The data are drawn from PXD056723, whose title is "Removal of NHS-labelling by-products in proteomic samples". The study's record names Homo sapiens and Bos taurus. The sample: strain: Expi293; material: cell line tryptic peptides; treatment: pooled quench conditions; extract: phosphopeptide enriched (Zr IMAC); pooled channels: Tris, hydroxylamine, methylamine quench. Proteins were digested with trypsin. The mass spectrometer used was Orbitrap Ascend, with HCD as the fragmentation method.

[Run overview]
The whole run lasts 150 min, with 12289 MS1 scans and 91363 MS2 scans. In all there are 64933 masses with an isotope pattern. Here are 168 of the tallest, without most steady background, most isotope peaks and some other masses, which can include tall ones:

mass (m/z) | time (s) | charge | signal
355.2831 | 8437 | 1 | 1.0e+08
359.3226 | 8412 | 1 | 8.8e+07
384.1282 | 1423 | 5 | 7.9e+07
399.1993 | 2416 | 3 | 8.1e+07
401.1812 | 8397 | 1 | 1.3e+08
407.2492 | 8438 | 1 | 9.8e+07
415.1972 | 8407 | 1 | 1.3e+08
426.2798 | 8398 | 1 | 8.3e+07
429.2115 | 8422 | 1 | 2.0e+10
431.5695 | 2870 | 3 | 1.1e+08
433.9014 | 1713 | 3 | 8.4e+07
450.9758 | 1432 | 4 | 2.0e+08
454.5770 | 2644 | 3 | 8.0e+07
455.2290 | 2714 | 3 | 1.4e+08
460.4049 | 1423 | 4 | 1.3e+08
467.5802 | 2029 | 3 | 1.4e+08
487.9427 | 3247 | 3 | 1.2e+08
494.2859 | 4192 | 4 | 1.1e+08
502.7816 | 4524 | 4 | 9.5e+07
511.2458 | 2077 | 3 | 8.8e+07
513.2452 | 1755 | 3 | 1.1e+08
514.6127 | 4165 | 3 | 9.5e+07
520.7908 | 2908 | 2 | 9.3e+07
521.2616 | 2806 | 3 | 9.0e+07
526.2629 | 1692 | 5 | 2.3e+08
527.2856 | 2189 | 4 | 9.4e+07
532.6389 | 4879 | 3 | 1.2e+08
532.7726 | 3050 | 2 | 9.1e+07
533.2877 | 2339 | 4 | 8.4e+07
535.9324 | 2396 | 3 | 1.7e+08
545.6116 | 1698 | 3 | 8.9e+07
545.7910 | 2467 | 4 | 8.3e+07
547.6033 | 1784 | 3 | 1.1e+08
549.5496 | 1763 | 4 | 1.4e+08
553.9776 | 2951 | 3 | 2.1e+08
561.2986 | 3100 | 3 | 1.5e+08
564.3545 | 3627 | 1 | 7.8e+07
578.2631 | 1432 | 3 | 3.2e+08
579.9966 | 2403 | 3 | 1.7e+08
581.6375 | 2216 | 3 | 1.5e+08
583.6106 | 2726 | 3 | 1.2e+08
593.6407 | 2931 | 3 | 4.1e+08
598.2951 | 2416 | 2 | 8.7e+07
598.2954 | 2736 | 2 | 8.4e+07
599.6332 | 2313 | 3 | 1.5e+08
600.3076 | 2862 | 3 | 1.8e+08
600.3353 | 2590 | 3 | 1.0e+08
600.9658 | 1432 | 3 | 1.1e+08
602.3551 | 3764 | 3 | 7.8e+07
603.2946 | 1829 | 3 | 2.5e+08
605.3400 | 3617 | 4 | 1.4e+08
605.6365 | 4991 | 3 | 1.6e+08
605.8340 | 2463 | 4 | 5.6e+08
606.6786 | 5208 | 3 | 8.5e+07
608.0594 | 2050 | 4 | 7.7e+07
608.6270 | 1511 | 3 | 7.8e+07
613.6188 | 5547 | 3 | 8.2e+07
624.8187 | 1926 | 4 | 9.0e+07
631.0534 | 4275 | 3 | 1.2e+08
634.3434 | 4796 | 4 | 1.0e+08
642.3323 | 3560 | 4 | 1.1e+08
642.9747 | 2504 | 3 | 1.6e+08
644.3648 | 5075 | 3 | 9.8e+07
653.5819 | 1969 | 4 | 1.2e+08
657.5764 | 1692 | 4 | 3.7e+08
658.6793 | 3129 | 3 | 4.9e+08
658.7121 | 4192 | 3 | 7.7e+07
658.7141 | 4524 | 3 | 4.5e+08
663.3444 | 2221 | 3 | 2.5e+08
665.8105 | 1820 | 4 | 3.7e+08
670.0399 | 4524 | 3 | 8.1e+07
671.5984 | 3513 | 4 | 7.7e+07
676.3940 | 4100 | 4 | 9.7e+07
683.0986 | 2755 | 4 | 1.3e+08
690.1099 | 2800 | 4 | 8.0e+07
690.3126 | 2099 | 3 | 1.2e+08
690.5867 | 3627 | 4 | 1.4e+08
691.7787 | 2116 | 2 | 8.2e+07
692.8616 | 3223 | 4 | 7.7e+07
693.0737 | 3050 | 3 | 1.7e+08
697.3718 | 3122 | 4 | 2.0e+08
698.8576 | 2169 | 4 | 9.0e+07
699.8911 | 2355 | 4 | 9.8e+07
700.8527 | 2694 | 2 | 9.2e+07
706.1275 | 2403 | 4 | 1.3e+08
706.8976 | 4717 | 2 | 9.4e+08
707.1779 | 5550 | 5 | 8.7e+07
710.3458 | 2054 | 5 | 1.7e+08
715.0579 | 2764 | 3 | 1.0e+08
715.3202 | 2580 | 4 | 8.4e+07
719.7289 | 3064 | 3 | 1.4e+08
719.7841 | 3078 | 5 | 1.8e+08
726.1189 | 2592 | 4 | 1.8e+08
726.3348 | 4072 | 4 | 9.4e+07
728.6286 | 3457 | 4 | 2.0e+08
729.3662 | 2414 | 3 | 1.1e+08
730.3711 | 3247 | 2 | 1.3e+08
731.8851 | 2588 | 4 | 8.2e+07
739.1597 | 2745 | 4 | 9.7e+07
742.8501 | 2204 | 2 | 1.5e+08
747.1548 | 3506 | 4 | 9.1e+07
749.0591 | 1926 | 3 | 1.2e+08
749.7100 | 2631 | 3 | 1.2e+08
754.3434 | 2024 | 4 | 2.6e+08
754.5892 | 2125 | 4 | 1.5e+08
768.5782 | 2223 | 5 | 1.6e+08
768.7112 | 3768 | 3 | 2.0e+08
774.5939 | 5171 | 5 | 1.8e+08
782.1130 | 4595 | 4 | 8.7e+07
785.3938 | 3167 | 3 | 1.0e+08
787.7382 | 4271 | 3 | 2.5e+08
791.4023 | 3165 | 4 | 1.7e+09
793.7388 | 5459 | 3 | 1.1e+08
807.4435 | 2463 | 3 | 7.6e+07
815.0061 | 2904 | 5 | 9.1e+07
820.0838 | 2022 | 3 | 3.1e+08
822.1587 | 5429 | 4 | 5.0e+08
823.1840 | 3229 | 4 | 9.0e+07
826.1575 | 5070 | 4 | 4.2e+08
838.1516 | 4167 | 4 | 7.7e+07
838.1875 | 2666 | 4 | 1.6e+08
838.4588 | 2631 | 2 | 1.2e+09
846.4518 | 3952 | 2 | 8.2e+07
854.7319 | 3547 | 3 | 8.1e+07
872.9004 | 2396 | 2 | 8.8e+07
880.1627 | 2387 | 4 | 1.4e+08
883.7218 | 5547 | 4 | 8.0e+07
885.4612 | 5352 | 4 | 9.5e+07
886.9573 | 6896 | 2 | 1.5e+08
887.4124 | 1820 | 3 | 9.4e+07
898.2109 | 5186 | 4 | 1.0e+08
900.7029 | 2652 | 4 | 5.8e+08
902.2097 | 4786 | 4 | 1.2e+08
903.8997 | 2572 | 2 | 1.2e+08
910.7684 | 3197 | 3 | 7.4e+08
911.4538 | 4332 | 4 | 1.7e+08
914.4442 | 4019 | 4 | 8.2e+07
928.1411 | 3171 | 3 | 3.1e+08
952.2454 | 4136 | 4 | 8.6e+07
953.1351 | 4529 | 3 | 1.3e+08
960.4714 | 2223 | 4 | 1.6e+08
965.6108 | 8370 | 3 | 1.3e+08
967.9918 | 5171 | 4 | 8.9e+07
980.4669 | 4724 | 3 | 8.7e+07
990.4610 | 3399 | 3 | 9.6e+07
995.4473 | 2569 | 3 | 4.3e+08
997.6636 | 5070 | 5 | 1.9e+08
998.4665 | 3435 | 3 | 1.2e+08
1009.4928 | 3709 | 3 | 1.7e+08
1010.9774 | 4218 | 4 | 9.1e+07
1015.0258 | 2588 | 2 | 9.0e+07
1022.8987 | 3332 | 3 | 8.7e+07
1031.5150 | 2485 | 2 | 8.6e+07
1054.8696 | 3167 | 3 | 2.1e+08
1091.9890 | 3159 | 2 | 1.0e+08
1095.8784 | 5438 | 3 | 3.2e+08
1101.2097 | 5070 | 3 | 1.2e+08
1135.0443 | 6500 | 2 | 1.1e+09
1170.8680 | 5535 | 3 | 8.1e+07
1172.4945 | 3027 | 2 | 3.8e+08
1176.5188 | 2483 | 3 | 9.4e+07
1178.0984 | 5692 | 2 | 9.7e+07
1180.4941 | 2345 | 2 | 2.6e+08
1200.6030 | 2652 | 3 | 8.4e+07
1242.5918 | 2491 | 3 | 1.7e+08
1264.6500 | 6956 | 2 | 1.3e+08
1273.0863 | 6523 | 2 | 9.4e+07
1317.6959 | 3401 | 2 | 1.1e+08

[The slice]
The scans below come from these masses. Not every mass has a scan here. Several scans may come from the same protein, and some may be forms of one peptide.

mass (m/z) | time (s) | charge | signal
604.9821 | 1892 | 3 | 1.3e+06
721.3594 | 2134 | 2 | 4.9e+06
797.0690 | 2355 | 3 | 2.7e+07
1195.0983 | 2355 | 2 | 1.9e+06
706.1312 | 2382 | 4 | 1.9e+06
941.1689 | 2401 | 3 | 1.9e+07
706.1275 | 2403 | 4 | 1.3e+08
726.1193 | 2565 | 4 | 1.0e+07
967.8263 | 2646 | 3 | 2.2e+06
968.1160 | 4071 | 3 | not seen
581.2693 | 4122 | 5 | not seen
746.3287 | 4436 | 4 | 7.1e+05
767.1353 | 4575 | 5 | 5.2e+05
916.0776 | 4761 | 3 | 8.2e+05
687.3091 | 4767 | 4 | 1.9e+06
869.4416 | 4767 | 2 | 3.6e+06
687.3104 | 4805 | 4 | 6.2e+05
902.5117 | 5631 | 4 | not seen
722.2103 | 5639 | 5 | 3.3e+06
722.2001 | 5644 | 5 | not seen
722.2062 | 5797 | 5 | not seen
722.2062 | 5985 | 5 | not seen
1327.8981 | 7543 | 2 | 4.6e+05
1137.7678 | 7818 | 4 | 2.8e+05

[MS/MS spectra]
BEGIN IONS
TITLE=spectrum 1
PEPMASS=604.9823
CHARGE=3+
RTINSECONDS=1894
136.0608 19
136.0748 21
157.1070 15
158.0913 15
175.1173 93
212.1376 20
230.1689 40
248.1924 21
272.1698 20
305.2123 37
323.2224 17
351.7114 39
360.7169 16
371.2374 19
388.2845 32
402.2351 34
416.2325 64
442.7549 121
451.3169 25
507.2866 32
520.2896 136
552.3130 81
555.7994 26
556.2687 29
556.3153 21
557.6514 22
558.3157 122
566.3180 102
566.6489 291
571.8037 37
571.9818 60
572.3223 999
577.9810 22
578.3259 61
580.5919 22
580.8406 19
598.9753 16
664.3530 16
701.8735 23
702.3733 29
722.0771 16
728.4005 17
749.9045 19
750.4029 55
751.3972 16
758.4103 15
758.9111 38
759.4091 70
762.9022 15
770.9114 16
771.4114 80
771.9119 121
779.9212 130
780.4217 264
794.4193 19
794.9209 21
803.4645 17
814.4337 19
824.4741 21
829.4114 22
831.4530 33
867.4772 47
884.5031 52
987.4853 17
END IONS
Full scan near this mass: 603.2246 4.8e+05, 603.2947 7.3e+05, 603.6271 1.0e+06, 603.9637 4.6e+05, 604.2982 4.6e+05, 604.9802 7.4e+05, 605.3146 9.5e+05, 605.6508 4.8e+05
Annotated peaks: [(136.0748, "imm Y"), (157.1070, "y1-H2O"), (158.0913, "y1-NH3"), (175.1173, "y1"), (272.1698, "y2"), (305.2123, "intact tag"), (351.7114, "b4-H3PO4++"), (371.2374, "y3"), (416.2325, "b5-H3PO4++"), (442.7549, "y7++"), (572.3223, "precursor-H3PO4+++"), (598.9753, "precursor-H2O+++"), (831.4530, "b5-H3PO4"), (867.4772, "y7-NH3"), (884.5031, "y7")]
Best match: (tmtpro)-S(ph)ATREPPYRVPR, probability 60% / (tmtpro)-SAT(ph)REPPYRVPR, probability 15%
The doubt is over which residue is modified.
Protein: Matrin-3 (MATR3, P43243), if the peptide is right

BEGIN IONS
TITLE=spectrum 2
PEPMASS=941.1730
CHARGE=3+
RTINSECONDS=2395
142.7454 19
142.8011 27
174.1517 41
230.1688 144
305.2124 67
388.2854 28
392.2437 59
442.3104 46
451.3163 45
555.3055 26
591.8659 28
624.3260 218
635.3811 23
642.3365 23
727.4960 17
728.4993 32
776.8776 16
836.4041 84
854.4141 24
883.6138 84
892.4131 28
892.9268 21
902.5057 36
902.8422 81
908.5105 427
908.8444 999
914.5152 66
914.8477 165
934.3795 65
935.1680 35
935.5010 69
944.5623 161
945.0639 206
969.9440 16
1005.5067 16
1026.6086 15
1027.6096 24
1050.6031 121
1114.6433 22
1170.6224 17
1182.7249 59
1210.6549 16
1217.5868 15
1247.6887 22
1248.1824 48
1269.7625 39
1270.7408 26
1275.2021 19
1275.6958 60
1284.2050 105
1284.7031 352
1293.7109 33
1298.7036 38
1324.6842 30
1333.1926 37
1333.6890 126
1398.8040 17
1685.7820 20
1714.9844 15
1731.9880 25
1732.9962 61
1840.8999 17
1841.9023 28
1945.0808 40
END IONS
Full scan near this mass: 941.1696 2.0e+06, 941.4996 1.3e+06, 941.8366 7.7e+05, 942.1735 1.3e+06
Annotated peaks: [(305.2124, "intact tag"), (392.2437, "b1"), (442.3104, "y2++"), (451.3163, "y1"), (555.3055, "b2"), (591.8659, "y5++"), (624.3260, "b3-H3PO4"), (635.3811, "y6++"), (776.8776, "b8++"), (836.4041, "b5-H3PO4"), (883.6138, "y2"), (908.5105, "precursor-H3PO4+++"), (908.8444, "precursor-H3PO4+++ isotope"), (934.3795, "b5"), (935.1680, "precursor-H2O+++"), (935.5010, "precursor-NH3+++"), (944.5623, "y9++"), (945.0639, "y9++ isotope"), (969.9440, "b12++"), (1050.6031, "y11++"), (1182.7249, "y5"), (1269.7625, "y6"), (1398.8040, "y7"), (1840.8999, "b12-H3PO4"), (1841.9023, "b12-H3PO4 isotope")]
Best match: (tmtpro)-SYS(ph)PDGK(tmtpro)ESPSDK(tmtpro)K(tmtpro), probability 99%
Protein: Matrin-3 (MATR3, P43243)

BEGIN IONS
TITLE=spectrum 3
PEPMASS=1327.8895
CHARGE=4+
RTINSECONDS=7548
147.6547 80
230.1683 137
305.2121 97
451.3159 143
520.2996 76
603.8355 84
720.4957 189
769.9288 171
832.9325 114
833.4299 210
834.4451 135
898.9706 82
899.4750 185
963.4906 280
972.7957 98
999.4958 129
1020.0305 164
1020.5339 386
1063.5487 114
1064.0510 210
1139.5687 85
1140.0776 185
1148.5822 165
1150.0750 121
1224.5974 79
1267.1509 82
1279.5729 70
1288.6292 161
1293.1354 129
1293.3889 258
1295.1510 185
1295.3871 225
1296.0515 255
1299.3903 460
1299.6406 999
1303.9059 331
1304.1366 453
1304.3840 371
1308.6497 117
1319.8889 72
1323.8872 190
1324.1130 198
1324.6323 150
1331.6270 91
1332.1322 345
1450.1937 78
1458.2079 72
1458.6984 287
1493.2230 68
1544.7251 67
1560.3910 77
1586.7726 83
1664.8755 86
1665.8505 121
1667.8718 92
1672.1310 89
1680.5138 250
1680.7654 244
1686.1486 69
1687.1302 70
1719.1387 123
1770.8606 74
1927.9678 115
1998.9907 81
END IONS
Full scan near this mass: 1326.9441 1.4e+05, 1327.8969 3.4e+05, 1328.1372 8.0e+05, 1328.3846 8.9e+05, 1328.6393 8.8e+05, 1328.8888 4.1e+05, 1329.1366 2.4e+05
Annotated peaks: [(305.2121, "intact tag"), (451.3159, "y1"), (520.2996, "b2"), (603.8355, "y7++"), (720.4957, "y3"), (769.9288, "b8++"), (832.9325, "y11++"), (833.4299, "y11++ isotope"), (834.4451, "b9++"), (898.9706, "b10++"), (963.4906, "b11++"), (999.4958, "y14++"), (1020.0305, "b12++"), (1020.5339, "b12++ isotope"), (1063.5487, "b13++"), (1064.0510, "b13++ isotope"), (1148.5822, "b15-H3PO4++"), (1331.6270, "y20++"), (1458.2079, "y23++")]
Best match: (tmtpro)-SQLK(tmtpro)TQEDEEEISTS(ph)PGVSEFVSDAFDAC(cam)NLNQEDLRK(tmtpro), probability 85%
Protein: Synapse-associated protein 1 (SYAP1, Q96A49)

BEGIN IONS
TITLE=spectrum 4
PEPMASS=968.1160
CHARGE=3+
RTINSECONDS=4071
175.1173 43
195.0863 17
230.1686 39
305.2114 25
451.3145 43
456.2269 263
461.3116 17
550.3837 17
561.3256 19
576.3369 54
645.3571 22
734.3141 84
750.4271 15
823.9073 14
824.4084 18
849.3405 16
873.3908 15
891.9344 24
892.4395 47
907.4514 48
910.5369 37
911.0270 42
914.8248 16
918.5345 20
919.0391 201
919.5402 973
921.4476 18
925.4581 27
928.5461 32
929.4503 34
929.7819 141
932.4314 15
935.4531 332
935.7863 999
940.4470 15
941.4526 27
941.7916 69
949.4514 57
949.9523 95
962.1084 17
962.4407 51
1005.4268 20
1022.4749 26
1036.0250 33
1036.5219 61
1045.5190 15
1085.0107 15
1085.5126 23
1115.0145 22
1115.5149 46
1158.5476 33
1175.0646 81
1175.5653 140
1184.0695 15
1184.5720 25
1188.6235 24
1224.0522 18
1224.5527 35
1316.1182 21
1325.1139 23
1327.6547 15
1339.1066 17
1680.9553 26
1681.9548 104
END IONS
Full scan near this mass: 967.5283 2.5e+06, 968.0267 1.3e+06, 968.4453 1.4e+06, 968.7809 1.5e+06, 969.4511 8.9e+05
Annotated peaks: [(175.1173, "y1"), (305.2114, "intact tag"), (456.2269, "y4"), (461.3116, "b1"), (576.3369, "b2"), (645.3571, "b3-H3PO4"), (734.3141, "y6"), (823.9073, "b12-H3PO4++"), (824.4084, "b12-H3PO4++ isotope"), (849.3405, "y7"), (891.9344, "y16++"), (892.4395, "y16++ isotope"), (907.4514, "b5-H3PO4"), (935.4531, "precursor-H3PO4+++"), (935.7863, "precursor-H3PO4+++ isotope"), (940.4470, "y17-H2O++"), (949.4514, "y17++"), (949.9523, "y17++ isotope"), (962.1084, "precursor-H2O+++"), (962.4407, "precursor-H2O+++ isotope"), (1005.4268, "b5"), (1022.4749, "b6-H3PO4"), (1036.0250, "b16-H3PO4++"), (1036.5219, "b16-H3PO4++ isotope"), (1085.0107, "b16++"), (1085.5126, "b16++ isotope"), (1115.0145, "y20-H3PO4++"), (1115.5149, "y20-H3PO4++ isotope"), (1158.5476, "y10"), (1175.0646, "b18-H3PO4++"), (1175.5653, "b18-H3PO4++ isotope"), (1224.0522, "b18++"), (1224.5527, "b18++ isotope")]
Best match: (tmtpro)-RDS(ph)FDDRGPSLNPVLDYDHGSR, probability 98%
Protein: Matrin-3 (MATR3, P43243)

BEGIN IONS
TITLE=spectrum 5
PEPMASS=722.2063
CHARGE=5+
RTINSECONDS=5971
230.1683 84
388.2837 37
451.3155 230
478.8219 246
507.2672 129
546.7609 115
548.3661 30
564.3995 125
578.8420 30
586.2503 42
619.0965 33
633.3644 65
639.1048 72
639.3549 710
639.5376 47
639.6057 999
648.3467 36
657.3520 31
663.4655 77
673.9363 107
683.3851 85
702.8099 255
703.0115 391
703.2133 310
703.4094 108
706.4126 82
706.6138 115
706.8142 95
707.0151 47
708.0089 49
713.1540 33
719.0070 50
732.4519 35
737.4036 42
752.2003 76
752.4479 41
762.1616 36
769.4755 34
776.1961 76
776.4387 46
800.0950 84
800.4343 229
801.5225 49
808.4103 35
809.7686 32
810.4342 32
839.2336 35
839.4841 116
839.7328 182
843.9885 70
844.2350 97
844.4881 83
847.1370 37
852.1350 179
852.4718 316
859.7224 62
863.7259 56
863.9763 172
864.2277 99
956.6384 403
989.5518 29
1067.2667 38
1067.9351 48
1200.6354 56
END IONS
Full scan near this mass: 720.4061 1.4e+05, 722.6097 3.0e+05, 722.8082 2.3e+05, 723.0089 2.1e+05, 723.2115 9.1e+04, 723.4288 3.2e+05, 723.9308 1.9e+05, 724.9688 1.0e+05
Annotated peaks: [(451.3155, "y1"), (478.8219, "y6++"), (564.3995, "y2"), (663.4655, "y3"), (956.6384, "y6")]
Best match: (tmtpro)-SNGREQDLPLAEAVRPK(tmtpro)T(ph)PPVVIK(tmtpro), probability 40% / (tmtpro)-S(ph)NGREQDLPLAEAVRPK(tmtpro)TPPVVIK(tmtpro), probability 20%
The doubt is over which residue is modified.
Protein: Synapse-associated protein 1 (SYAP1, Q96A49), if the peptide is right

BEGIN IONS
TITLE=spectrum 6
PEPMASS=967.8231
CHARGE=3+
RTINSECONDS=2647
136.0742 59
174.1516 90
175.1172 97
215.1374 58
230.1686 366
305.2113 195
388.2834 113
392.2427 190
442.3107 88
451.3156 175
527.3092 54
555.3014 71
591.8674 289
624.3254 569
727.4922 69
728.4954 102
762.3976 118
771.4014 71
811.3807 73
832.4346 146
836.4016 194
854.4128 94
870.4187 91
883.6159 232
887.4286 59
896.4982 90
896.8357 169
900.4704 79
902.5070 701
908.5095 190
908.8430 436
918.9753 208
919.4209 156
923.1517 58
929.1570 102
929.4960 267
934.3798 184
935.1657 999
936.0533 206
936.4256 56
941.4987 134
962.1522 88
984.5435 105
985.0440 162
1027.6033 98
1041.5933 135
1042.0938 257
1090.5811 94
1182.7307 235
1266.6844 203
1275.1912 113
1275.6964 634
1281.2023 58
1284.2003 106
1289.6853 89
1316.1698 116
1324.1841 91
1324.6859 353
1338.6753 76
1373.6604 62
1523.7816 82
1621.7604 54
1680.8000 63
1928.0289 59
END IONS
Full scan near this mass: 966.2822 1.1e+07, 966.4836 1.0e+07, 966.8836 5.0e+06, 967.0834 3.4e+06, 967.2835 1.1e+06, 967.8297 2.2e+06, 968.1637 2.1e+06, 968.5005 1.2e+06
Compared with scan 2, the neutral mass is about 79.95 Da heavier. Shared peaks include scan 2's b1, b2, b5, y1, y2, y2++, y5 and y5++. Moved by the same mass, divided by the ion's charge: scan 2's y9++ to 984.5435, y11++ to 1090.5811.
Annotated peaks: [(136.0742, "imm Y"), (305.2113, "intact tag"), (392.2427, "b1"), (442.3107, "y2++"), (451.3156, "y1"), (527.3092, "a2"), (555.3014, "b2"), (591.8674, "y5++"), (624.3254, "b3-H3PO4"), (811.3807, "b9-H3PO4++"), (836.4016, "b5-H3PO4"), (883.6159, "y2"), (934.3798, "b5"), (935.1657, "precursor-H3PO4+++"), (962.1522, "precursor-NH3+++"), (984.5435, "y9++"), (985.0440, "y9++ isotope"), (1041.5933, "y11-H3PO4++"), (1042.0938, "y11-H3PO4++ isotope"), (1090.5811, "y11++"), (1182.7307, "y5"), (1621.7604, "b9-H3PO4")]
Best match: (tmtpro)-SYS(ph)PDGK(tmtpro)ES(ph)PSDK(tmtpro)K(tmtpro), probability 99%
Protein: Matrin-3 (MATR3, P43243)

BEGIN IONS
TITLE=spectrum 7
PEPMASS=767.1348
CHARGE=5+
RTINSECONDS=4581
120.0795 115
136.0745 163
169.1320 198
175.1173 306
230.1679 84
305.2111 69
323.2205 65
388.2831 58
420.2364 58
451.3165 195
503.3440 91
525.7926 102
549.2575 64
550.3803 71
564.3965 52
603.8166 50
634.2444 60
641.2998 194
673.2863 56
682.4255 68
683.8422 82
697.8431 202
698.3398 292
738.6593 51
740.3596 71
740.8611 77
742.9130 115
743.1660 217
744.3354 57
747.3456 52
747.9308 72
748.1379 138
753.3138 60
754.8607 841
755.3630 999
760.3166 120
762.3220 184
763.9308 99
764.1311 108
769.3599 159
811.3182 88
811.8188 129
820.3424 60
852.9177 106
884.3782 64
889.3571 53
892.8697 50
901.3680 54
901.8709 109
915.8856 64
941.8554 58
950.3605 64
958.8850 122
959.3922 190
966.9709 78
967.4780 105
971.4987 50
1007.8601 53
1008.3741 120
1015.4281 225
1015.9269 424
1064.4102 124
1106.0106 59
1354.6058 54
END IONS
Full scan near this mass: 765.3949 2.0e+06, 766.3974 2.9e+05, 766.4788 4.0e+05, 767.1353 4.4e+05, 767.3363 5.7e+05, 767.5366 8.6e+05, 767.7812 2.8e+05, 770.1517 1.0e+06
Annotated peaks: [(120.0795, "imm F"), (136.0745, "imm Y"), (175.1173, "y1"), (305.2111, "intact tag"), (420.2364, "b1"), (549.2575, "b7++"), (641.2998, "b9++"), (673.2863, "y5"), (697.8431, "b10++"), (698.3398, "b10++ isotope"), (754.8607, "b11++"), (755.3630, "b11++ isotope"), (760.3166, "y6"), (762.3220, "y13-H3PO4++"), (769.3599, "b4"), (811.3182, "y13++"), (811.8188, "y13++ isotope"), (852.9177, "b13++"), (884.3782, "b5"), (889.3571, "y7"), (901.3680, "y15-H3PO4++"), (901.8709, "y15-H3PO4++ isotope"), (941.8554, "y15-NH3++"), (950.3605, "y15++"), (958.8850, "y16-H3PO4++"), (959.3922, "y16-H3PO4++ isotope"), (966.9709, "b15++"), (967.4780, "b15++ isotope"), (1007.8601, "y16++"), (1015.4281, "y17-H3PO4++"), (1015.9269, "y17-H3PO4++ isotope"), (1064.4102, "y17++"), (1106.0106, "b17++")]
Best match: (tmtpro)-DSFDDRGPSLNPVLDYDHGS(ph)RSQESGYYDR, probability 50% / (tmtpro)-DSFDDRGPSLNPVLDYDHGSRS(ph)QESGYYDR, probability 50%
The doubt is over which residue is modified.
Protein: Matrin-3 (MATR3, P43243)

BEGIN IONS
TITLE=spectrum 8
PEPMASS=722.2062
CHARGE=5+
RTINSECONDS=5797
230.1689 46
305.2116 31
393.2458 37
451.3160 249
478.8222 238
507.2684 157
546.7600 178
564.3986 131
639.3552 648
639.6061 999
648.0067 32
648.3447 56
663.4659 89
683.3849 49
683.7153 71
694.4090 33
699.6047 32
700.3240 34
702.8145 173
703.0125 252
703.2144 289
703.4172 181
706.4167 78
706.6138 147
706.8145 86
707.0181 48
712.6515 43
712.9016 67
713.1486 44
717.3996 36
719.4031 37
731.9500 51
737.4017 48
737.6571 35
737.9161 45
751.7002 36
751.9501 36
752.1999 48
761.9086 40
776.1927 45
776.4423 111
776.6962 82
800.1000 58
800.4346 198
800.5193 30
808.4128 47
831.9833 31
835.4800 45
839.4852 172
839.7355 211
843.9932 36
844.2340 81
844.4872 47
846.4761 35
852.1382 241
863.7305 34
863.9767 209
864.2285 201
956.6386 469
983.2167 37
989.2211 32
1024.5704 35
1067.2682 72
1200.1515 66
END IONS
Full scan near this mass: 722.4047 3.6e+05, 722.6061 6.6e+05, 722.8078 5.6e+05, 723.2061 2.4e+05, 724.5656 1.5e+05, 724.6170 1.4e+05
Annotated peaks: [(305.2116, "intact tag"), (451.3160, "y1"), (478.8222, "y6++"), (564.3986, "y2"), (663.4659, "y3"), (719.4031, "b4"), (956.6386, "y6")]
Best match: (tmtpro)-SNGREQDLPLAEAVRPK(tmtpro)T(ph)PPVVIK(tmtpro), probability 60%
Protein: Synapse-associated protein 1 (SYAP1, Q96A49), if the peptide is right

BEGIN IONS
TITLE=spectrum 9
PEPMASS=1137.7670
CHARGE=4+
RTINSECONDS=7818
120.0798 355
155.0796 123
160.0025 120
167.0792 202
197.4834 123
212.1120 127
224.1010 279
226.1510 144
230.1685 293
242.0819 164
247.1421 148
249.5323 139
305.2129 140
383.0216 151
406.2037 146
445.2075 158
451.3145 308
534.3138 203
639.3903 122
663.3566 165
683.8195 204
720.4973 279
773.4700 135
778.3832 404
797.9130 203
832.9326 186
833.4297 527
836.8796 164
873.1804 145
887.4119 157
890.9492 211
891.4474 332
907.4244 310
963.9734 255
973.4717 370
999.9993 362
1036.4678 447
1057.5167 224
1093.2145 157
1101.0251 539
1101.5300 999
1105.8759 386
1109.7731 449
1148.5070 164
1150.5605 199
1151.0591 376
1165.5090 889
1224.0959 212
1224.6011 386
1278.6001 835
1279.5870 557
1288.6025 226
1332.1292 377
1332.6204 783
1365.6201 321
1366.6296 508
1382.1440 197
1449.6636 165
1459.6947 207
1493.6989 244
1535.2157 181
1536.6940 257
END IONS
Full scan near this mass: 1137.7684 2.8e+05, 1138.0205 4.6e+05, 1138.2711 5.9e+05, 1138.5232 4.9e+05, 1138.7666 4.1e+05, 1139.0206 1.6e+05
Relative to scan 3, the neutral mass is about 760.49 Da lighter. Recurring here: that scan's y1, y3 and y11++.
Annotated peaks: [(120.0798, "imm F"), (305.2129, "intact tag"), (451.3145, "y1"), (534.3138, "b2"), (663.3566, "b3"), (720.4973, "y3"), (778.3832, "b4"), (832.9326, "y11++"), (907.4244, "b5"), (963.9734, "y13++"), (1036.4678, "b6"), (1165.5090, "b7"), (1278.6001, "b8"), (1279.5870, "y19-NH3++"), (1365.6201, "b9"), (1366.6296, "b9 isotope")]
Best match: (tmtpro)-TQEDEEEISTS(ph)PGVSEFVSDAFDAC(cam)NLNQEDLRK(tmtpro), probability 55% / (tmtpro)-TQEDEEEISTSPGVSEFVS(ph)DAFDAC(cam)NLNQEDLRK(tmtpro), probability 15% / (tmtpro)-TQEDEEEISTSPGVS(ph)EFVSDAFDAC(cam)NLNQEDLRK(tmtpro), probability 15%
The doubt is over which residue is modified.
Protein: Synapse-associated protein 1 (SYAP1, Q96A49)

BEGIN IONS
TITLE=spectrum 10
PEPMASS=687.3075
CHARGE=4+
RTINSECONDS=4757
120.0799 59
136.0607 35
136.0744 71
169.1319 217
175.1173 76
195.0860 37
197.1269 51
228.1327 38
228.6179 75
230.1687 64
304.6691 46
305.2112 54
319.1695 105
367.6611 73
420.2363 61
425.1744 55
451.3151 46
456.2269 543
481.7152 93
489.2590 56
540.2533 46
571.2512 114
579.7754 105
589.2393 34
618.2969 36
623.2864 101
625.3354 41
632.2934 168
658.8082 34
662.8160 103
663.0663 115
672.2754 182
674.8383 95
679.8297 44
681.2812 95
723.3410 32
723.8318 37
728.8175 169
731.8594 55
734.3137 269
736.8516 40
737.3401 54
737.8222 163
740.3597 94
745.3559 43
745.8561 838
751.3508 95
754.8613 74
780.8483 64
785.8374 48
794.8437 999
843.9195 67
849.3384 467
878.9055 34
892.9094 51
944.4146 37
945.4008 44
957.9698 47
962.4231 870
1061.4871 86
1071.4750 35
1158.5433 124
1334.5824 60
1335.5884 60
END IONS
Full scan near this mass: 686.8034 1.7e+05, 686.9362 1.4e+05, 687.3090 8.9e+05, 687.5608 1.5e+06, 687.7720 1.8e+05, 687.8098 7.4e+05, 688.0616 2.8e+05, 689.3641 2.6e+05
Compared with scan 4, this peptide measures about 156.13 Da lighter. Recurring here: that scan's y1, y4 and y10.
Annotated peaks: [(120.0799, "imm F"), (136.0744, "imm Y"), (169.1319, "int PV-CO"), (175.1173, "y1"), (195.0860, "int HG"), (197.1269, "int PV"), (228.1327, "int LN"), (228.6179, "y4++"), (305.2112, "intact tag"), (319.1695, "y3"), (367.6611, "y6++"), (420.2363, "b1"), (425.1744, "y7++"), (456.2269, "y4"), (481.7152, "y8++"), (489.2590, "b2-H3PO4"), (540.2533, "b7-H3PO4++"), (571.2512, "y5"), (579.7754, "y10++"), (589.2393, "b7++"), (632.2934, "b9-H3PO4++"), (662.8160, "precursor-H3PO4++++"), (663.0663, "precursor-H3PO4++++ isotope"), (672.2754, "b9-H2O++"), (681.2812, "b9++"), (728.8175, "b10-H2O++"), (736.8516, "y13++"), (737.8222, "b10++"), (745.8561, "b11-H3PO4++"), (751.3508, "b4-H3PO4"), (785.8374, "b11-H2O++"), (794.8437, "b11++"), (843.9195, "b13-H3PO4++"), (892.9094, "b13++"), (944.4146, "y8-H2O"), (945.4008, "y8-NH3"), (957.9698, "b15-H3PO4++"), (962.4231, "y8"), (1061.4871, "y9"), (1158.5433, "y10")]
Best match: (tmtpro)-DS(ph)FDDRGPSLNPVLDYDHGSR, probability 99%
Protein: Matrin-3 (MATR3, P43243)

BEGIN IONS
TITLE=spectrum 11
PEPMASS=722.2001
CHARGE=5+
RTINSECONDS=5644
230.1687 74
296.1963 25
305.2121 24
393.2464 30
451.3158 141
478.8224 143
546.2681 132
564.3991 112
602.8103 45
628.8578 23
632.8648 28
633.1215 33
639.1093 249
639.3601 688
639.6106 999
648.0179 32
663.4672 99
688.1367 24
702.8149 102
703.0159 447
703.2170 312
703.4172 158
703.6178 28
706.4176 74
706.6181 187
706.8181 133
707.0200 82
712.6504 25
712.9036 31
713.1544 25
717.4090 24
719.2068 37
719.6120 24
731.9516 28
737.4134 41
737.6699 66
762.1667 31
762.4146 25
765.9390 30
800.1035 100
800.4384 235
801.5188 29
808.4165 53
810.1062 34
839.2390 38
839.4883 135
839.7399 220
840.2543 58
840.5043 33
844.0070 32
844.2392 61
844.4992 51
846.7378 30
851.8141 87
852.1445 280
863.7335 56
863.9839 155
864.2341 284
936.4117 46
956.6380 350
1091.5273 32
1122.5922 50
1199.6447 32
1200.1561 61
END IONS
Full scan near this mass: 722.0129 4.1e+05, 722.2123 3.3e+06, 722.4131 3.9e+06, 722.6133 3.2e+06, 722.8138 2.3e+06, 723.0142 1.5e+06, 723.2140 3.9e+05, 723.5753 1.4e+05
Annotated peaks: [(305.2121, "intact tag"), (451.3158, "y1"), (478.8224, "y6++"), (546.2681, "b7++"), (564.3991, "y2"), (602.8103, "b8++"), (663.4672, "y3"), (956.6380, "y6"), (1091.5273, "b7")]
Best match: (tmtpro)-SNGREQDLPLAEAVRPK(tmtpro)T(ph)PPVVIK(tmtpro), probability 90%
Protein: Synapse-associated protein 1 (SYAP1, Q96A49)

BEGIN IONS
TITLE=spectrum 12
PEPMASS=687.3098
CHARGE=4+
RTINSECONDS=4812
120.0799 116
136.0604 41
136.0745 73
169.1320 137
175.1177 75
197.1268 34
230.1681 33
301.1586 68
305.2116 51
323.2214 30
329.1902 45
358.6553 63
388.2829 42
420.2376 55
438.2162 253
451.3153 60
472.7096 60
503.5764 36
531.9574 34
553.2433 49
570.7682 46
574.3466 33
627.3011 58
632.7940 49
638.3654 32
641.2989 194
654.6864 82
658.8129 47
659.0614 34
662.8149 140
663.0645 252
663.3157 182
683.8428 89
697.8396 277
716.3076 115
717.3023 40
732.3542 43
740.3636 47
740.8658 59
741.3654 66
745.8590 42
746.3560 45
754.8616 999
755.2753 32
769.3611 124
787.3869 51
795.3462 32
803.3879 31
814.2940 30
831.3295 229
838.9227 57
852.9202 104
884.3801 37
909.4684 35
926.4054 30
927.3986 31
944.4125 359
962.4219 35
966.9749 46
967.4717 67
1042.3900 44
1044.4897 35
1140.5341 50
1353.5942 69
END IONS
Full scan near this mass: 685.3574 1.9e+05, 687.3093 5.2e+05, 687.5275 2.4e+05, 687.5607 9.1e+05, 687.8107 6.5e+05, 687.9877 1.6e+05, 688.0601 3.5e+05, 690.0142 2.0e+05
Annotated peaks: [(120.0799, "imm F"), (136.0745, "imm Y"), (169.1320, "int PV-CO"), (175.1177, "y1"), (197.1268, "int PV"), (301.1586, "y3-H3PO4"), (305.2116, "intact tag"), (358.6553, "y6-H3PO4++"), (420.2376, "b1"), (438.2162, "y4-H3PO4"), (472.7096, "y8-H3PO4++"), (553.2433, "y5-H3PO4"), (570.7682, "y10-H3PO4++"), (641.2989, "b9++"), (662.8149, "precursor-H3PO4++++"), (663.0645, "precursor-H3PO4++++ isotope"), (663.3157, "precursor-H3PO4++++ 2nd isotope"), (697.8396, "b10++"), (716.3076, "y6-H3PO4"), (741.3654, "a4"), (745.8590, "b11-H2O++"), (746.3560, "b11-H2O++ isotope"), (754.8616, "b11++"), (769.3611, "b4"), (803.3879, "b12++"), (831.3295, "y7-H3PO4"), (852.9202, "b13++"), (884.3801, "b5"), (909.4684, "b14++"), (944.4125, "y8-H3PO4"), (966.9749, "b15++"), (967.4717, "b15++ isotope"), (1042.3900, "y8"), (1140.5341, "y10-H3PO4")]
Best match: (tmtpro)-DSFDDRGPSLNPVLDYDHGS(ph)R, probability 99%
Protein: Matrin-3 (MATR3, P43243)

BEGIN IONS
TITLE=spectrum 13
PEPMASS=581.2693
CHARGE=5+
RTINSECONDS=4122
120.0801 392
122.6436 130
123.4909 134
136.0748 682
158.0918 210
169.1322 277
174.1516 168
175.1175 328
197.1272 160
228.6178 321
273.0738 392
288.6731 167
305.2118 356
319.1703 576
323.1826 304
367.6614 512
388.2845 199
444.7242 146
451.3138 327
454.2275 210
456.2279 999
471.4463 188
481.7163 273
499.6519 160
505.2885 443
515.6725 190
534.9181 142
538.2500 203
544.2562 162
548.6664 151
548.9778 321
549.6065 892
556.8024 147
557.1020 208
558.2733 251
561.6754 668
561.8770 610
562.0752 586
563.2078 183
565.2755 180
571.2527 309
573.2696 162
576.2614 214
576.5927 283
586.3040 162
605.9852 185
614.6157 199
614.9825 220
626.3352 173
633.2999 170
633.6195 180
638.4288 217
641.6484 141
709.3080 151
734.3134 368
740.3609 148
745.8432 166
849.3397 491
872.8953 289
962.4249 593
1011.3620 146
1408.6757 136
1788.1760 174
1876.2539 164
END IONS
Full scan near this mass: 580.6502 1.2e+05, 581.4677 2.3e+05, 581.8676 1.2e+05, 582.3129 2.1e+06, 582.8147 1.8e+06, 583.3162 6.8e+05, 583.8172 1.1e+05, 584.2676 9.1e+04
The same neutral mass as scan 4, in a different charge state. Shared peaks include scan 4's y1, y4, y6 and y7.
Annotated peaks: [(120.0801, "imm F"), (136.0748, "imm Y"), (158.0918, "y1-NH3"), (169.1322, "int PV-CO"), (175.1175, "y1"), (197.1272, "int PV"), (228.6178, "y4++"), (288.6731, "b2++"), (305.2118, "intact tag"), (319.1703, "y3"), (323.1826, "b3-H3PO4++"), (367.6614, "y6++"), (454.2275, "b5-H3PO4++"), (456.2279, "y4"), (481.7163, "y8++"), (544.2562, "b11+++"), (561.6754, "precursor-H3PO4^5"), (561.8770, "precursor-H3PO4^5 isotope"), (562.0752, "precursor-H3PO4^5 2nd isotope"), (571.2527, "y5"), (614.6157, "b13+++"), (633.2999, "y17+++"), (734.3134, "y6"), (849.3397, "y7"), (872.8953, "b12++"), (962.4249, "y8")]
Best match: (tmtpro)-RDS(ph)FDDRGPSLNPVLDYDHGSR, probability 98%
Protein: Matrin-3 (MATR3, P43243)

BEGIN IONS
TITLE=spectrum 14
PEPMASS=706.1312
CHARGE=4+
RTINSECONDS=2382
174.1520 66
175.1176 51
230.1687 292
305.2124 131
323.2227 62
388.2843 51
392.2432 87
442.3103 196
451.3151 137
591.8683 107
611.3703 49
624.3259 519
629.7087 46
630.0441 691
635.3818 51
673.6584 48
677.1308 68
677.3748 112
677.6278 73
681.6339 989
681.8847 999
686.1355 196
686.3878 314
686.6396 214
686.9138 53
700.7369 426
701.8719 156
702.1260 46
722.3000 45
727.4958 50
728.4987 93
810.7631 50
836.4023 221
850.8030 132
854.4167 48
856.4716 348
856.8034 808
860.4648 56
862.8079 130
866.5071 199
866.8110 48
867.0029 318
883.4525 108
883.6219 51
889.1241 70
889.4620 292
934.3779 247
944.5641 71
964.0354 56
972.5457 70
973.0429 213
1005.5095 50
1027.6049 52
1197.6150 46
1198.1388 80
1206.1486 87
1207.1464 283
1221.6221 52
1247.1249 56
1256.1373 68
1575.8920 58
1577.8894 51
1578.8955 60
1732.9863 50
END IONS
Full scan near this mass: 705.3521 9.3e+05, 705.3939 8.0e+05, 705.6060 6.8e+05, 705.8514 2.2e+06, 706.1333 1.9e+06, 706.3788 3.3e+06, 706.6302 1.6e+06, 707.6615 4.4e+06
Same neutral mass as scan 2, at another charge and at about the same time. The peaks in common include scan 2's b1, b5, y1, y2, y2++, y5++, y6++ and y9++.
Annotated peaks: [(305.2124, "intact tag"), (392.2432, "b1"), (442.3103, "y2++"), (451.3151, "y1"), (591.8683, "y5++"), (624.3259, "b3-H3PO4"), (630.0441, "y9+++"), (635.3818, "y6++"), (681.6339, "precursor-H3PO4++++"), (681.8847, "precursor-H3PO4++++ isotope"), (700.7369, "y11+++"), (701.8719, "precursor-NH3++++"), (702.1260, "precursor-NH3++++ isotope"), (722.3000, "b3"), (810.7631, "y13+++"), (836.4023, "b5-H3PO4"), (883.6219, "y2"), (934.3779, "b5"), (944.5641, "y9++")]
Best match: (tmtpro)-SYS(ph)PDGK(tmtpro)ESPSDK(tmtpro)K(tmtpro), probability 99%
Protein: Matrin-3 (MATR3, P43243)

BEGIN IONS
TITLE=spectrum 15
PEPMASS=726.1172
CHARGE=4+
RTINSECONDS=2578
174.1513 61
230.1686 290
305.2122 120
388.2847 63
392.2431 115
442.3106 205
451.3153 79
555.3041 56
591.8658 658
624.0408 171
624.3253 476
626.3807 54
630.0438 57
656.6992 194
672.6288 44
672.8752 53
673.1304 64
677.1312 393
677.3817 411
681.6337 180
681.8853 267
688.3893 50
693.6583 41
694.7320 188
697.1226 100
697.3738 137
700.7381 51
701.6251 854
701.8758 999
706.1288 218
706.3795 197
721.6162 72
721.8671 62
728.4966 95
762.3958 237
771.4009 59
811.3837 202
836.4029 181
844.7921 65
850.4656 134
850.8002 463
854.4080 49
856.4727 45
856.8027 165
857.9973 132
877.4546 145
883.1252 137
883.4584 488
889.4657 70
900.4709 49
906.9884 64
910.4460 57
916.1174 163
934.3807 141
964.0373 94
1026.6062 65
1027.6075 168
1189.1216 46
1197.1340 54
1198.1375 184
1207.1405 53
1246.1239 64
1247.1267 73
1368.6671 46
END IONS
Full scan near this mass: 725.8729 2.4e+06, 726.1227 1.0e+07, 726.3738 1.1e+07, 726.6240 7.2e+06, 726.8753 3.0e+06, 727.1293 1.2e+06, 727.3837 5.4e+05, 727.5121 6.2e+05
The same neutral mass as scan 6, in a different charge state. Shared peaks include scan 6's b1, b2, b5, y1, y2++ and y5++.
Annotated peaks: [(305.2122, "intact tag"), (392.2431, "b1"), (442.3106, "y2++"), (451.3153, "y1"), (555.3041, "b2"), (591.8658, "y5++"), (624.3253, "b3-H3PO4"), (626.3807, "y6-H3PO4++"), (656.6992, "y9+++"), (701.6251, "precursor-H3PO4++++"), (701.8758, "precursor-H3PO4++++ isotope"), (721.6162, "precursor-H2O++++"), (721.8671, "precursor-NH3++++"), (811.3837, "b9-H3PO4++"), (836.4029, "b5-H3PO4"), (934.3807, "b5")]
Best match: (tmtpro)-SYS(ph)PDGK(tmtpro)ES(ph)PSDK(tmtpro)K(tmtpro), probability 98%
Protein: Matrin-3 (MATR3, P43243)

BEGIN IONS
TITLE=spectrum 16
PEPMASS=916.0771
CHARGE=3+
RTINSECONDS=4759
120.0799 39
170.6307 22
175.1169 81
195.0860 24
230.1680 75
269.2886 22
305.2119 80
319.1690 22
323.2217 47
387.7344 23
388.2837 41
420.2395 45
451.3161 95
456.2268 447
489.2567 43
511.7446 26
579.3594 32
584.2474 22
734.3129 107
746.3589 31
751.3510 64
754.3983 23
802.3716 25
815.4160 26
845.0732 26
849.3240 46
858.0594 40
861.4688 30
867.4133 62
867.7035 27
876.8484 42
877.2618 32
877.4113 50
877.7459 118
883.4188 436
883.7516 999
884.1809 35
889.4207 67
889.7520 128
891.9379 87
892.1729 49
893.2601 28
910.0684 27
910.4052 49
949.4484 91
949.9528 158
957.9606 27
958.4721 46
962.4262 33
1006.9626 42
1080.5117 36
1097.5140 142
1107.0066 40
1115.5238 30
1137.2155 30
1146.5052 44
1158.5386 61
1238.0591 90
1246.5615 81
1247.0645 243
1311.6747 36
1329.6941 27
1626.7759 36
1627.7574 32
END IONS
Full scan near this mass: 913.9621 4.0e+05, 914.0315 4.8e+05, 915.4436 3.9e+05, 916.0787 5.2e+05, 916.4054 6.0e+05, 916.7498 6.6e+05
Same neutral mass as scan 10, at another charge and at about the same time. Shared peaks include scan 10's b1, y1, y3, y4, y8 and y10.
Annotated peaks: [(120.0799, "imm F"), (175.1169, "y1"), (305.2119, "intact tag"), (319.1690, "y3"), (420.2395, "b1"), (456.2268, "y4"), (489.2567, "b2-H3PO4"), (511.7446, "b6-H3PO4++"), (734.3129, "b3"), (751.3510, "b4-H3PO4"), (849.3240, "b4"), (883.4188, "precursor-H3PO4+++"), (883.7516, "precursor-H3PO4+++ isotope"), (891.9379, "y16++"), (910.0684, "precursor-H2O+++"), (910.4052, "precursor-NH3+++"), (949.4484, "b14++"), (949.9528, "b14++ isotope"), (957.9606, "b15-H3PO4++"), (962.4262, "y8"), (1006.9626, "b15++"), (1080.5117, "y19++"), (1158.5386, "y10"), (1626.7759, "y15")]
Best match: (tmtpro)-DS(ph)FDDRGPSLNPVLDYDHGSR, probability 99%
Protein: Matrin-3 (MATR3, P43243)

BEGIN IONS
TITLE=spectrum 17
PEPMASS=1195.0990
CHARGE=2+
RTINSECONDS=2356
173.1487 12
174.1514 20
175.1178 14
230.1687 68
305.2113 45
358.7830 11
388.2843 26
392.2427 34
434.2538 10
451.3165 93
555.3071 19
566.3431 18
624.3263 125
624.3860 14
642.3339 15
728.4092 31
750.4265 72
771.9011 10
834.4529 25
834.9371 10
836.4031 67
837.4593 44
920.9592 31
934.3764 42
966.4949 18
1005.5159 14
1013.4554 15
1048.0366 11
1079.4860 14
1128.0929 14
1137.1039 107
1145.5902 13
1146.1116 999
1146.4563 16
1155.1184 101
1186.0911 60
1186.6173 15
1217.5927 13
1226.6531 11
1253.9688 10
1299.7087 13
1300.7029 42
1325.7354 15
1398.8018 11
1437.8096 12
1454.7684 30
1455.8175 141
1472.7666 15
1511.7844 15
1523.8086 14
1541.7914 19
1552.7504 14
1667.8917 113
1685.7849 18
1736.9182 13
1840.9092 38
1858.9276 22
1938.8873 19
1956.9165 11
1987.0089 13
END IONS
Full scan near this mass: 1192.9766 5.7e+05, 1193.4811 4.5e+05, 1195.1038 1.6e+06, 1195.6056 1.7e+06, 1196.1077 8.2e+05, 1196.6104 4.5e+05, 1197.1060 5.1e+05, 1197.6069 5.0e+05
Relative to scan 14, the neutral mass is about 432.31 Da lighter. The peaks in common include scan 14's b1, b5 and y1. Shifted by that mass, divided by the ion's charge: scan 14's y9++ to 728.4092 (y8++ here).
Annotated peaks: [(305.2113, "intact tag"), (392.2427, "b1"), (451.3165, "y1"), (555.3071, "b2"), (566.3431, "y2"), (624.3263, "b3-H3PO4"), (728.4092, "y8++"), (750.4265, "y4"), (834.4529, "y10++"), (836.4031, "b5-H3PO4"), (837.4593, "y5"), (920.9592, "b12-H3PO4++"), (934.3764, "b5"), (966.4949, "y6"), (1146.1116, "precursor-H3PO4++"), (1186.0911, "precursor-H2O++"), (1325.7354, "b7-H3PO4"), (1398.8018, "y7"), (1437.8096, "y8-H2O"), (1454.7684, "b8-H3PO4"), (1455.8175, "y8"), (1541.7914, "b9-H3PO4"), (1552.7504, "b8"), (1667.8917, "y10"), (1736.9182, "y11-H3PO4"), (1840.9092, "b12-H3PO4"), (1938.8873, "b12")]
Best match: (tmtpro)-SYS(ph)PDGK(tmtpro)ESPSDK(tmtpro), probability 99%
Protein: Matrin-3 (MATR3, P43243)

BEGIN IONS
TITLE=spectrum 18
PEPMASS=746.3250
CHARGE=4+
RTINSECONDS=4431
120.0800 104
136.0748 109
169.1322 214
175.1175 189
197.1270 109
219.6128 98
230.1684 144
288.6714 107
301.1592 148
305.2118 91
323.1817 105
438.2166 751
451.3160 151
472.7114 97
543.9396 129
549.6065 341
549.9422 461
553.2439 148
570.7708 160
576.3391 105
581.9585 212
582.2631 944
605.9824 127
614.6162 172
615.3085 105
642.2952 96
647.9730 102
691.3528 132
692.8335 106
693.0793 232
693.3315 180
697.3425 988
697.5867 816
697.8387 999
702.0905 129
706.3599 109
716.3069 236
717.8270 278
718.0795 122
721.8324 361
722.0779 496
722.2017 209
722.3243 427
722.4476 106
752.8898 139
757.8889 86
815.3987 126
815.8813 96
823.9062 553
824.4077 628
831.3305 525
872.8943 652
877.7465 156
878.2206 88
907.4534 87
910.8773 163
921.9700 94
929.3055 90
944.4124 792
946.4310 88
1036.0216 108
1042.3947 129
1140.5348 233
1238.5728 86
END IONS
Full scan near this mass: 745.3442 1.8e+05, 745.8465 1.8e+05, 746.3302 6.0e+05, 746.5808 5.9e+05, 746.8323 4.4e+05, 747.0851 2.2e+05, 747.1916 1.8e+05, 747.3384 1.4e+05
Compared with scan 4, this peptide measures about 79.94 Da heavier. Recurring here: scan 4's b2 and y1. Moved by the same mass: scan 4's y7 to 929.3055.
Annotated peaks: [(120.0800, "imm F"), (136.0748, "imm Y"), (169.1322, "int PV-CO"), (175.1175, "y1"), (197.1270, "int PV"), (219.6128, "y4-H3PO4++"), (288.6714, "b2++"), (301.1592, "y3-H3PO4"), (305.2118, "intact tag"), (323.1817, "b3-H3PO4++"), (438.2166, "y4-H3PO4"), (472.7114, "y8-H3PO4++"), (553.2439, "y5-H3PO4"), (570.7708, "y10-H3PO4++"), (576.3391, "b2"), (582.2631, "b12+++"), (614.6162, "b13+++"), (716.3069, "y6-H3PO4"), (721.8324, "precursor-H3PO4++++"), (722.0779, "precursor-H3PO4++++ isotope"), (722.3243, "precursor-H3PO4++++ 2nd isotope"), (815.8813, "b11++"), (823.9062, "b12-H3PO4++"), (824.4077, "b12-H3PO4++ isotope"), (831.3305, "y7-H3PO4"), (872.8943, "b12++"), (907.4534, "b5-H3PO4"), (921.9700, "b14-H3PO4++"), (929.3055, "y7"), (944.4124, "y8-H3PO4"), (1036.0216, "b16-H3PO4++"), (1042.3947, "y8"), (1140.5348, "y10-H3PO4")]
Best match: (tmtpro)-RDS(ph)FDDRGPSLNPVLDYDHGS(ph)R, probability 95%
Protein: Matrin-3 (MATR3, P43243)

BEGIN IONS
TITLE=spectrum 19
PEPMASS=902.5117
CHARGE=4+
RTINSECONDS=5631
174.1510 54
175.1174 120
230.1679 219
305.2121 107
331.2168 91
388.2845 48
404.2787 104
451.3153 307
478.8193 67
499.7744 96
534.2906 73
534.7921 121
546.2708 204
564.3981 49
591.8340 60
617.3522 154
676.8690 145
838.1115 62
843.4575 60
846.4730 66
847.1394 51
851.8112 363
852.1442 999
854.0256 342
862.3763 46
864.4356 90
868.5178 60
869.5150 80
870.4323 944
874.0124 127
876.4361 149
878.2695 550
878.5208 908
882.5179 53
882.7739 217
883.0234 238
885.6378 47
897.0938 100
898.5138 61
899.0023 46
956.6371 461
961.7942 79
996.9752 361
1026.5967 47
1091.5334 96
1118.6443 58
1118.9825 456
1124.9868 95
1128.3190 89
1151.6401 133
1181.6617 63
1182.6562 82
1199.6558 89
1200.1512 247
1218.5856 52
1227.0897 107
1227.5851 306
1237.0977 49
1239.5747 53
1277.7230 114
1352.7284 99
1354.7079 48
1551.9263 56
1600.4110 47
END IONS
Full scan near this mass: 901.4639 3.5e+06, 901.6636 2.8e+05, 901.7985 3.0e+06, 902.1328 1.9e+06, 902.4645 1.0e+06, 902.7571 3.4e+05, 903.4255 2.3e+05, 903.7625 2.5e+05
The same neutral mass as scan 11, in a different charge state and at about the same time. Recurring here: scan 11's b7, b7++, y1, y2, y6 and y6++.
Annotated peaks: [(305.2121, "intact tag"), (451.3153, "y1"), (478.8193, "y6++"), (546.2708, "b7++"), (564.3981, "y2"), (956.6371, "y6"), (1091.5334, "b7"), (1551.9263, "y8-H2O")]
Best match: (tmtpro)-SNGREQDLPLAEAVRPK(tmtpro)T(ph)PPVVIK(tmtpro), probability 60%
Protein: Synapse-associated protein 1 (SYAP1, Q96A49), if the peptide is right

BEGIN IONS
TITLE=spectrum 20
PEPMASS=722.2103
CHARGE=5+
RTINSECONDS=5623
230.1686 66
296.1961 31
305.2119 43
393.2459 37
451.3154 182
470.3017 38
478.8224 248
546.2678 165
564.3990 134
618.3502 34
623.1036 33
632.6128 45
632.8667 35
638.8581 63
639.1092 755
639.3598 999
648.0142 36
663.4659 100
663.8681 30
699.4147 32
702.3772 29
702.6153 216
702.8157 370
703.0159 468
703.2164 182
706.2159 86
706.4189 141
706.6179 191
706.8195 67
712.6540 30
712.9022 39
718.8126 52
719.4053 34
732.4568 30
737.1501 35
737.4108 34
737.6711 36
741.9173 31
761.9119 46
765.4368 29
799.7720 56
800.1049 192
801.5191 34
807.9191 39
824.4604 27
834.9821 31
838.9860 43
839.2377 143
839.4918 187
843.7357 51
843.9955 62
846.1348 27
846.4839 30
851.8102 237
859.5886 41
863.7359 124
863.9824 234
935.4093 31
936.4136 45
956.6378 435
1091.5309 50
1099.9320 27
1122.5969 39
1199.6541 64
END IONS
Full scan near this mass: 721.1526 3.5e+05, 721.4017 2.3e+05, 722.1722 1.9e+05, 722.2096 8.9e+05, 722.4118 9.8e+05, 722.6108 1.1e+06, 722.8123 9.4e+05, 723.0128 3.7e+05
The same precursor as scan 11 and at about the same time. Shared peaks include scan 11's b7, b7++, y1, y2, y3, y6 and y6++.
Annotated peaks: [(296.1961, "int PVV"), (305.2119, "intact tag"), (393.2459, "int PPVV"), (451.3154, "y1"), (478.8224, "y6++"), (546.2678, "b7++"), (564.3990, "y2"), (663.4659, "y3"), (702.3772, "b4-NH3"), (702.6153, "precursor-H3PO4^5"), (702.8157, "precursor-H3PO4^5 isotope"), (703.0159, "precursor-H3PO4^5 2nd isotope"), (703.2164, "precursor-H3PO4^5 3rd isotope"), (719.4053, "b4"), (807.9191, "b12++"), (859.5886, "y5"), (956.6378, "y6"), (1091.5309, "b7")]
Best match: (tmtpro)-SNGREQDLPLAEAVRPK(tmtpro)T(ph)PPVVIK(tmtpro), probability 90%
Protein: Synapse-associated protein 1 (SYAP1, Q96A49)

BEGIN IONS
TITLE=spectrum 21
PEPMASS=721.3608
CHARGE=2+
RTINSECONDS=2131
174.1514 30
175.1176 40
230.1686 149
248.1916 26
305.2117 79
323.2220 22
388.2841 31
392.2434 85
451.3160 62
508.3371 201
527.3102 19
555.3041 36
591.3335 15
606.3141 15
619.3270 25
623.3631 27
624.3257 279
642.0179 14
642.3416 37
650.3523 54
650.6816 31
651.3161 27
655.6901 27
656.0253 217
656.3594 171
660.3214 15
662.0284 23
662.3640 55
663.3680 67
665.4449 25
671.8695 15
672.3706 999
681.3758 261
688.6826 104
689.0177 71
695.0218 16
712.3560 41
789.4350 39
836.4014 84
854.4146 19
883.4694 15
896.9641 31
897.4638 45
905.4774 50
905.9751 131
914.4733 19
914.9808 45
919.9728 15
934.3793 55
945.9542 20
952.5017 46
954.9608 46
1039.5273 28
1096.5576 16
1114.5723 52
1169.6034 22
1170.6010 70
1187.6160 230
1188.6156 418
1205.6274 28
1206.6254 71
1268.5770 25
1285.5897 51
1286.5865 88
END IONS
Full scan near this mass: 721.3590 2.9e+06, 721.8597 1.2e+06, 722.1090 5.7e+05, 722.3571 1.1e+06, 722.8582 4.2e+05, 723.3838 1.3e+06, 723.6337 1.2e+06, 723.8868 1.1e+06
Compared with scan 17, the neutral mass is about 947.48 Da lighter. Recurring here: that scan's b1, b2, b5 and y1. Moved by the same mass: that scan's y8 to 508.3371 (y2 here).
Annotated peaks: [(305.2117, "intact tag"), (392.2434, "b1"), (451.3160, "y1"), (508.3371, "y2"), (527.3102, "a2"), (555.3041, "b2"), (623.3631, "y3"), (624.3257, "b3-H3PO4"), (672.3706, "precursor-H3PO4++"), (712.3560, "precursor-H2O++"), (789.4350, "y5-H3PO4"), (836.4014, "b5-H3PO4"), (934.3793, "b5"), (952.5017, "y6-H3PO4")]
Best match: (tmtpro)-SYS(ph)PDGK(tmtpro), probability 90%
Protein: Matrin-3 (MATR3, P43243)

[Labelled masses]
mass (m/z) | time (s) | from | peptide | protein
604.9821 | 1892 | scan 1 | (tmtpro)-S(ph)ATREPPYRVPR (uncertain) | MATR3, if the peptide is right
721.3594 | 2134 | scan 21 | (tmtpro)-SYS(ph)PDGK(tmtpro) | MATR3
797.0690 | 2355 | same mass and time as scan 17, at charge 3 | (tmtpro)-SYS(ph)PDGK(tmtpro)ESPSDK(tmtpro) | MATR3
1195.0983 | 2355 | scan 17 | (tmtpro)-SYS(ph)PDGK(tmtpro)ESPSDK(tmtpro) | MATR3
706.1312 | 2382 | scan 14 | (tmtpro)-SYS(ph)PDGK(tmtpro)ESPSDK(tmtpro)K(tmtpro) | MATR3
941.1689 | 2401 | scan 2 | (tmtpro)-SYS(ph)PDGK(tmtpro)ESPSDK(tmtpro)K(tmtpro) | MATR3
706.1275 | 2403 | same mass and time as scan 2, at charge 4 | (tmtpro)-SYS(ph)PDGK(tmtpro)ESPSDK(tmtpro)K(tmtpro) | MATR3
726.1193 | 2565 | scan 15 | (tmtpro)-SYS(ph)PDGK(tmtpro)ES(ph)PSDK(tmtpro)K(tmtpro) | MATR3
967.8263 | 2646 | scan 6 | (tmtpro)-SYS(ph)PDGK(tmtpro)ES(ph)PSDK(tmtpro)K(tmtpro) | MATR3
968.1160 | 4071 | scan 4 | (tmtpro)-RDS(ph)FDDRGPSLNPVLDYDHGSR | MATR3
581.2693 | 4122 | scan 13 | (tmtpro)-RDS(ph)FDDRGPSLNPVLDYDHGSR | MATR3
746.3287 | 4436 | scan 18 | (tmtpro)-RDS(ph)FDDRGPSLNPVLDYDHGS(ph)R | MATR3
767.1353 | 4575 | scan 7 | (tmtpro)-DSFDDRGPSLNPVLDYDHGS(ph)RSQESGYYDR (site uncertain) | MATR3
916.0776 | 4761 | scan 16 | (tmtpro)-DS(ph)FDDRGPSLNPVLDYDHGSR | MATR3
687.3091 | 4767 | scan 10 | (tmtpro)-DS(ph)FDDRGPSLNPVLDYDHGSR | MATR3
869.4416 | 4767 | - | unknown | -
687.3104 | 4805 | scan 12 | (tmtpro)-DSFDDRGPSLNPVLDYDHGS(ph)R | MATR3
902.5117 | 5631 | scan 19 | (tmtpro)-SNGREQDLPLAEAVRPK(tmtpro)T(ph)PPVVIK(tmtpro) (uncertain) | SYAP1, if the peptide is right
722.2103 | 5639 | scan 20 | (tmtpro)-SNGREQDLPLAEAVRPK(tmtpro)T(ph)PPVVIK(tmtpro) | SYAP1
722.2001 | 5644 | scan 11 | (tmtpro)-SNGREQDLPLAEAVRPK(tmtpro)T(ph)PPVVIK(tmtpro) | SYAP1
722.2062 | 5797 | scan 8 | (tmtpro)-SNGREQDLPLAEAVRPK(tmtpro)T(ph)PPVVIK(tmtpro) (uncertain) | SYAP1, if the peptide is right
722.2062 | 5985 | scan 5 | (tmtpro)-SNGREQDLPLAEAVRPK(tmtpro)T(ph)PPVVIK(tmtpro) (only a guess) | SYAP1, if the peptide is right
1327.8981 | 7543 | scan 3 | (tmtpro)-SQLK(tmtpro)TQEDEEEISTS(ph)PGVSEFVSDAFDAC(cam)NLNQEDLRK(tmtpro) | SYAP1
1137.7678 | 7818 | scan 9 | (tmtpro)-TQEDEEEISTS(ph)PGVSEFVSDAFDAC(cam)NLNQEDLRK(tmtpro) (site uncertain) | SYAP1

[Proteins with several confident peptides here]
- Scans 2, 4, 6, 7, 10, 12, 13, 14, 15, 16, 17, 18 and 21: 6 peptides of Matrin-3 (MATR3, P43243). These scans cover residues 186-216 and 596-609 of its 847 residues. Scan 1 may belong here too.
- Scans 3, 9, 11 and 20: 3 peptides of Synapse-associated protein 1 (SYAP1, Q96A49). These scans cover residues 231-292 of its 352 residues. Scans 5, 8 and 19 may belong here too.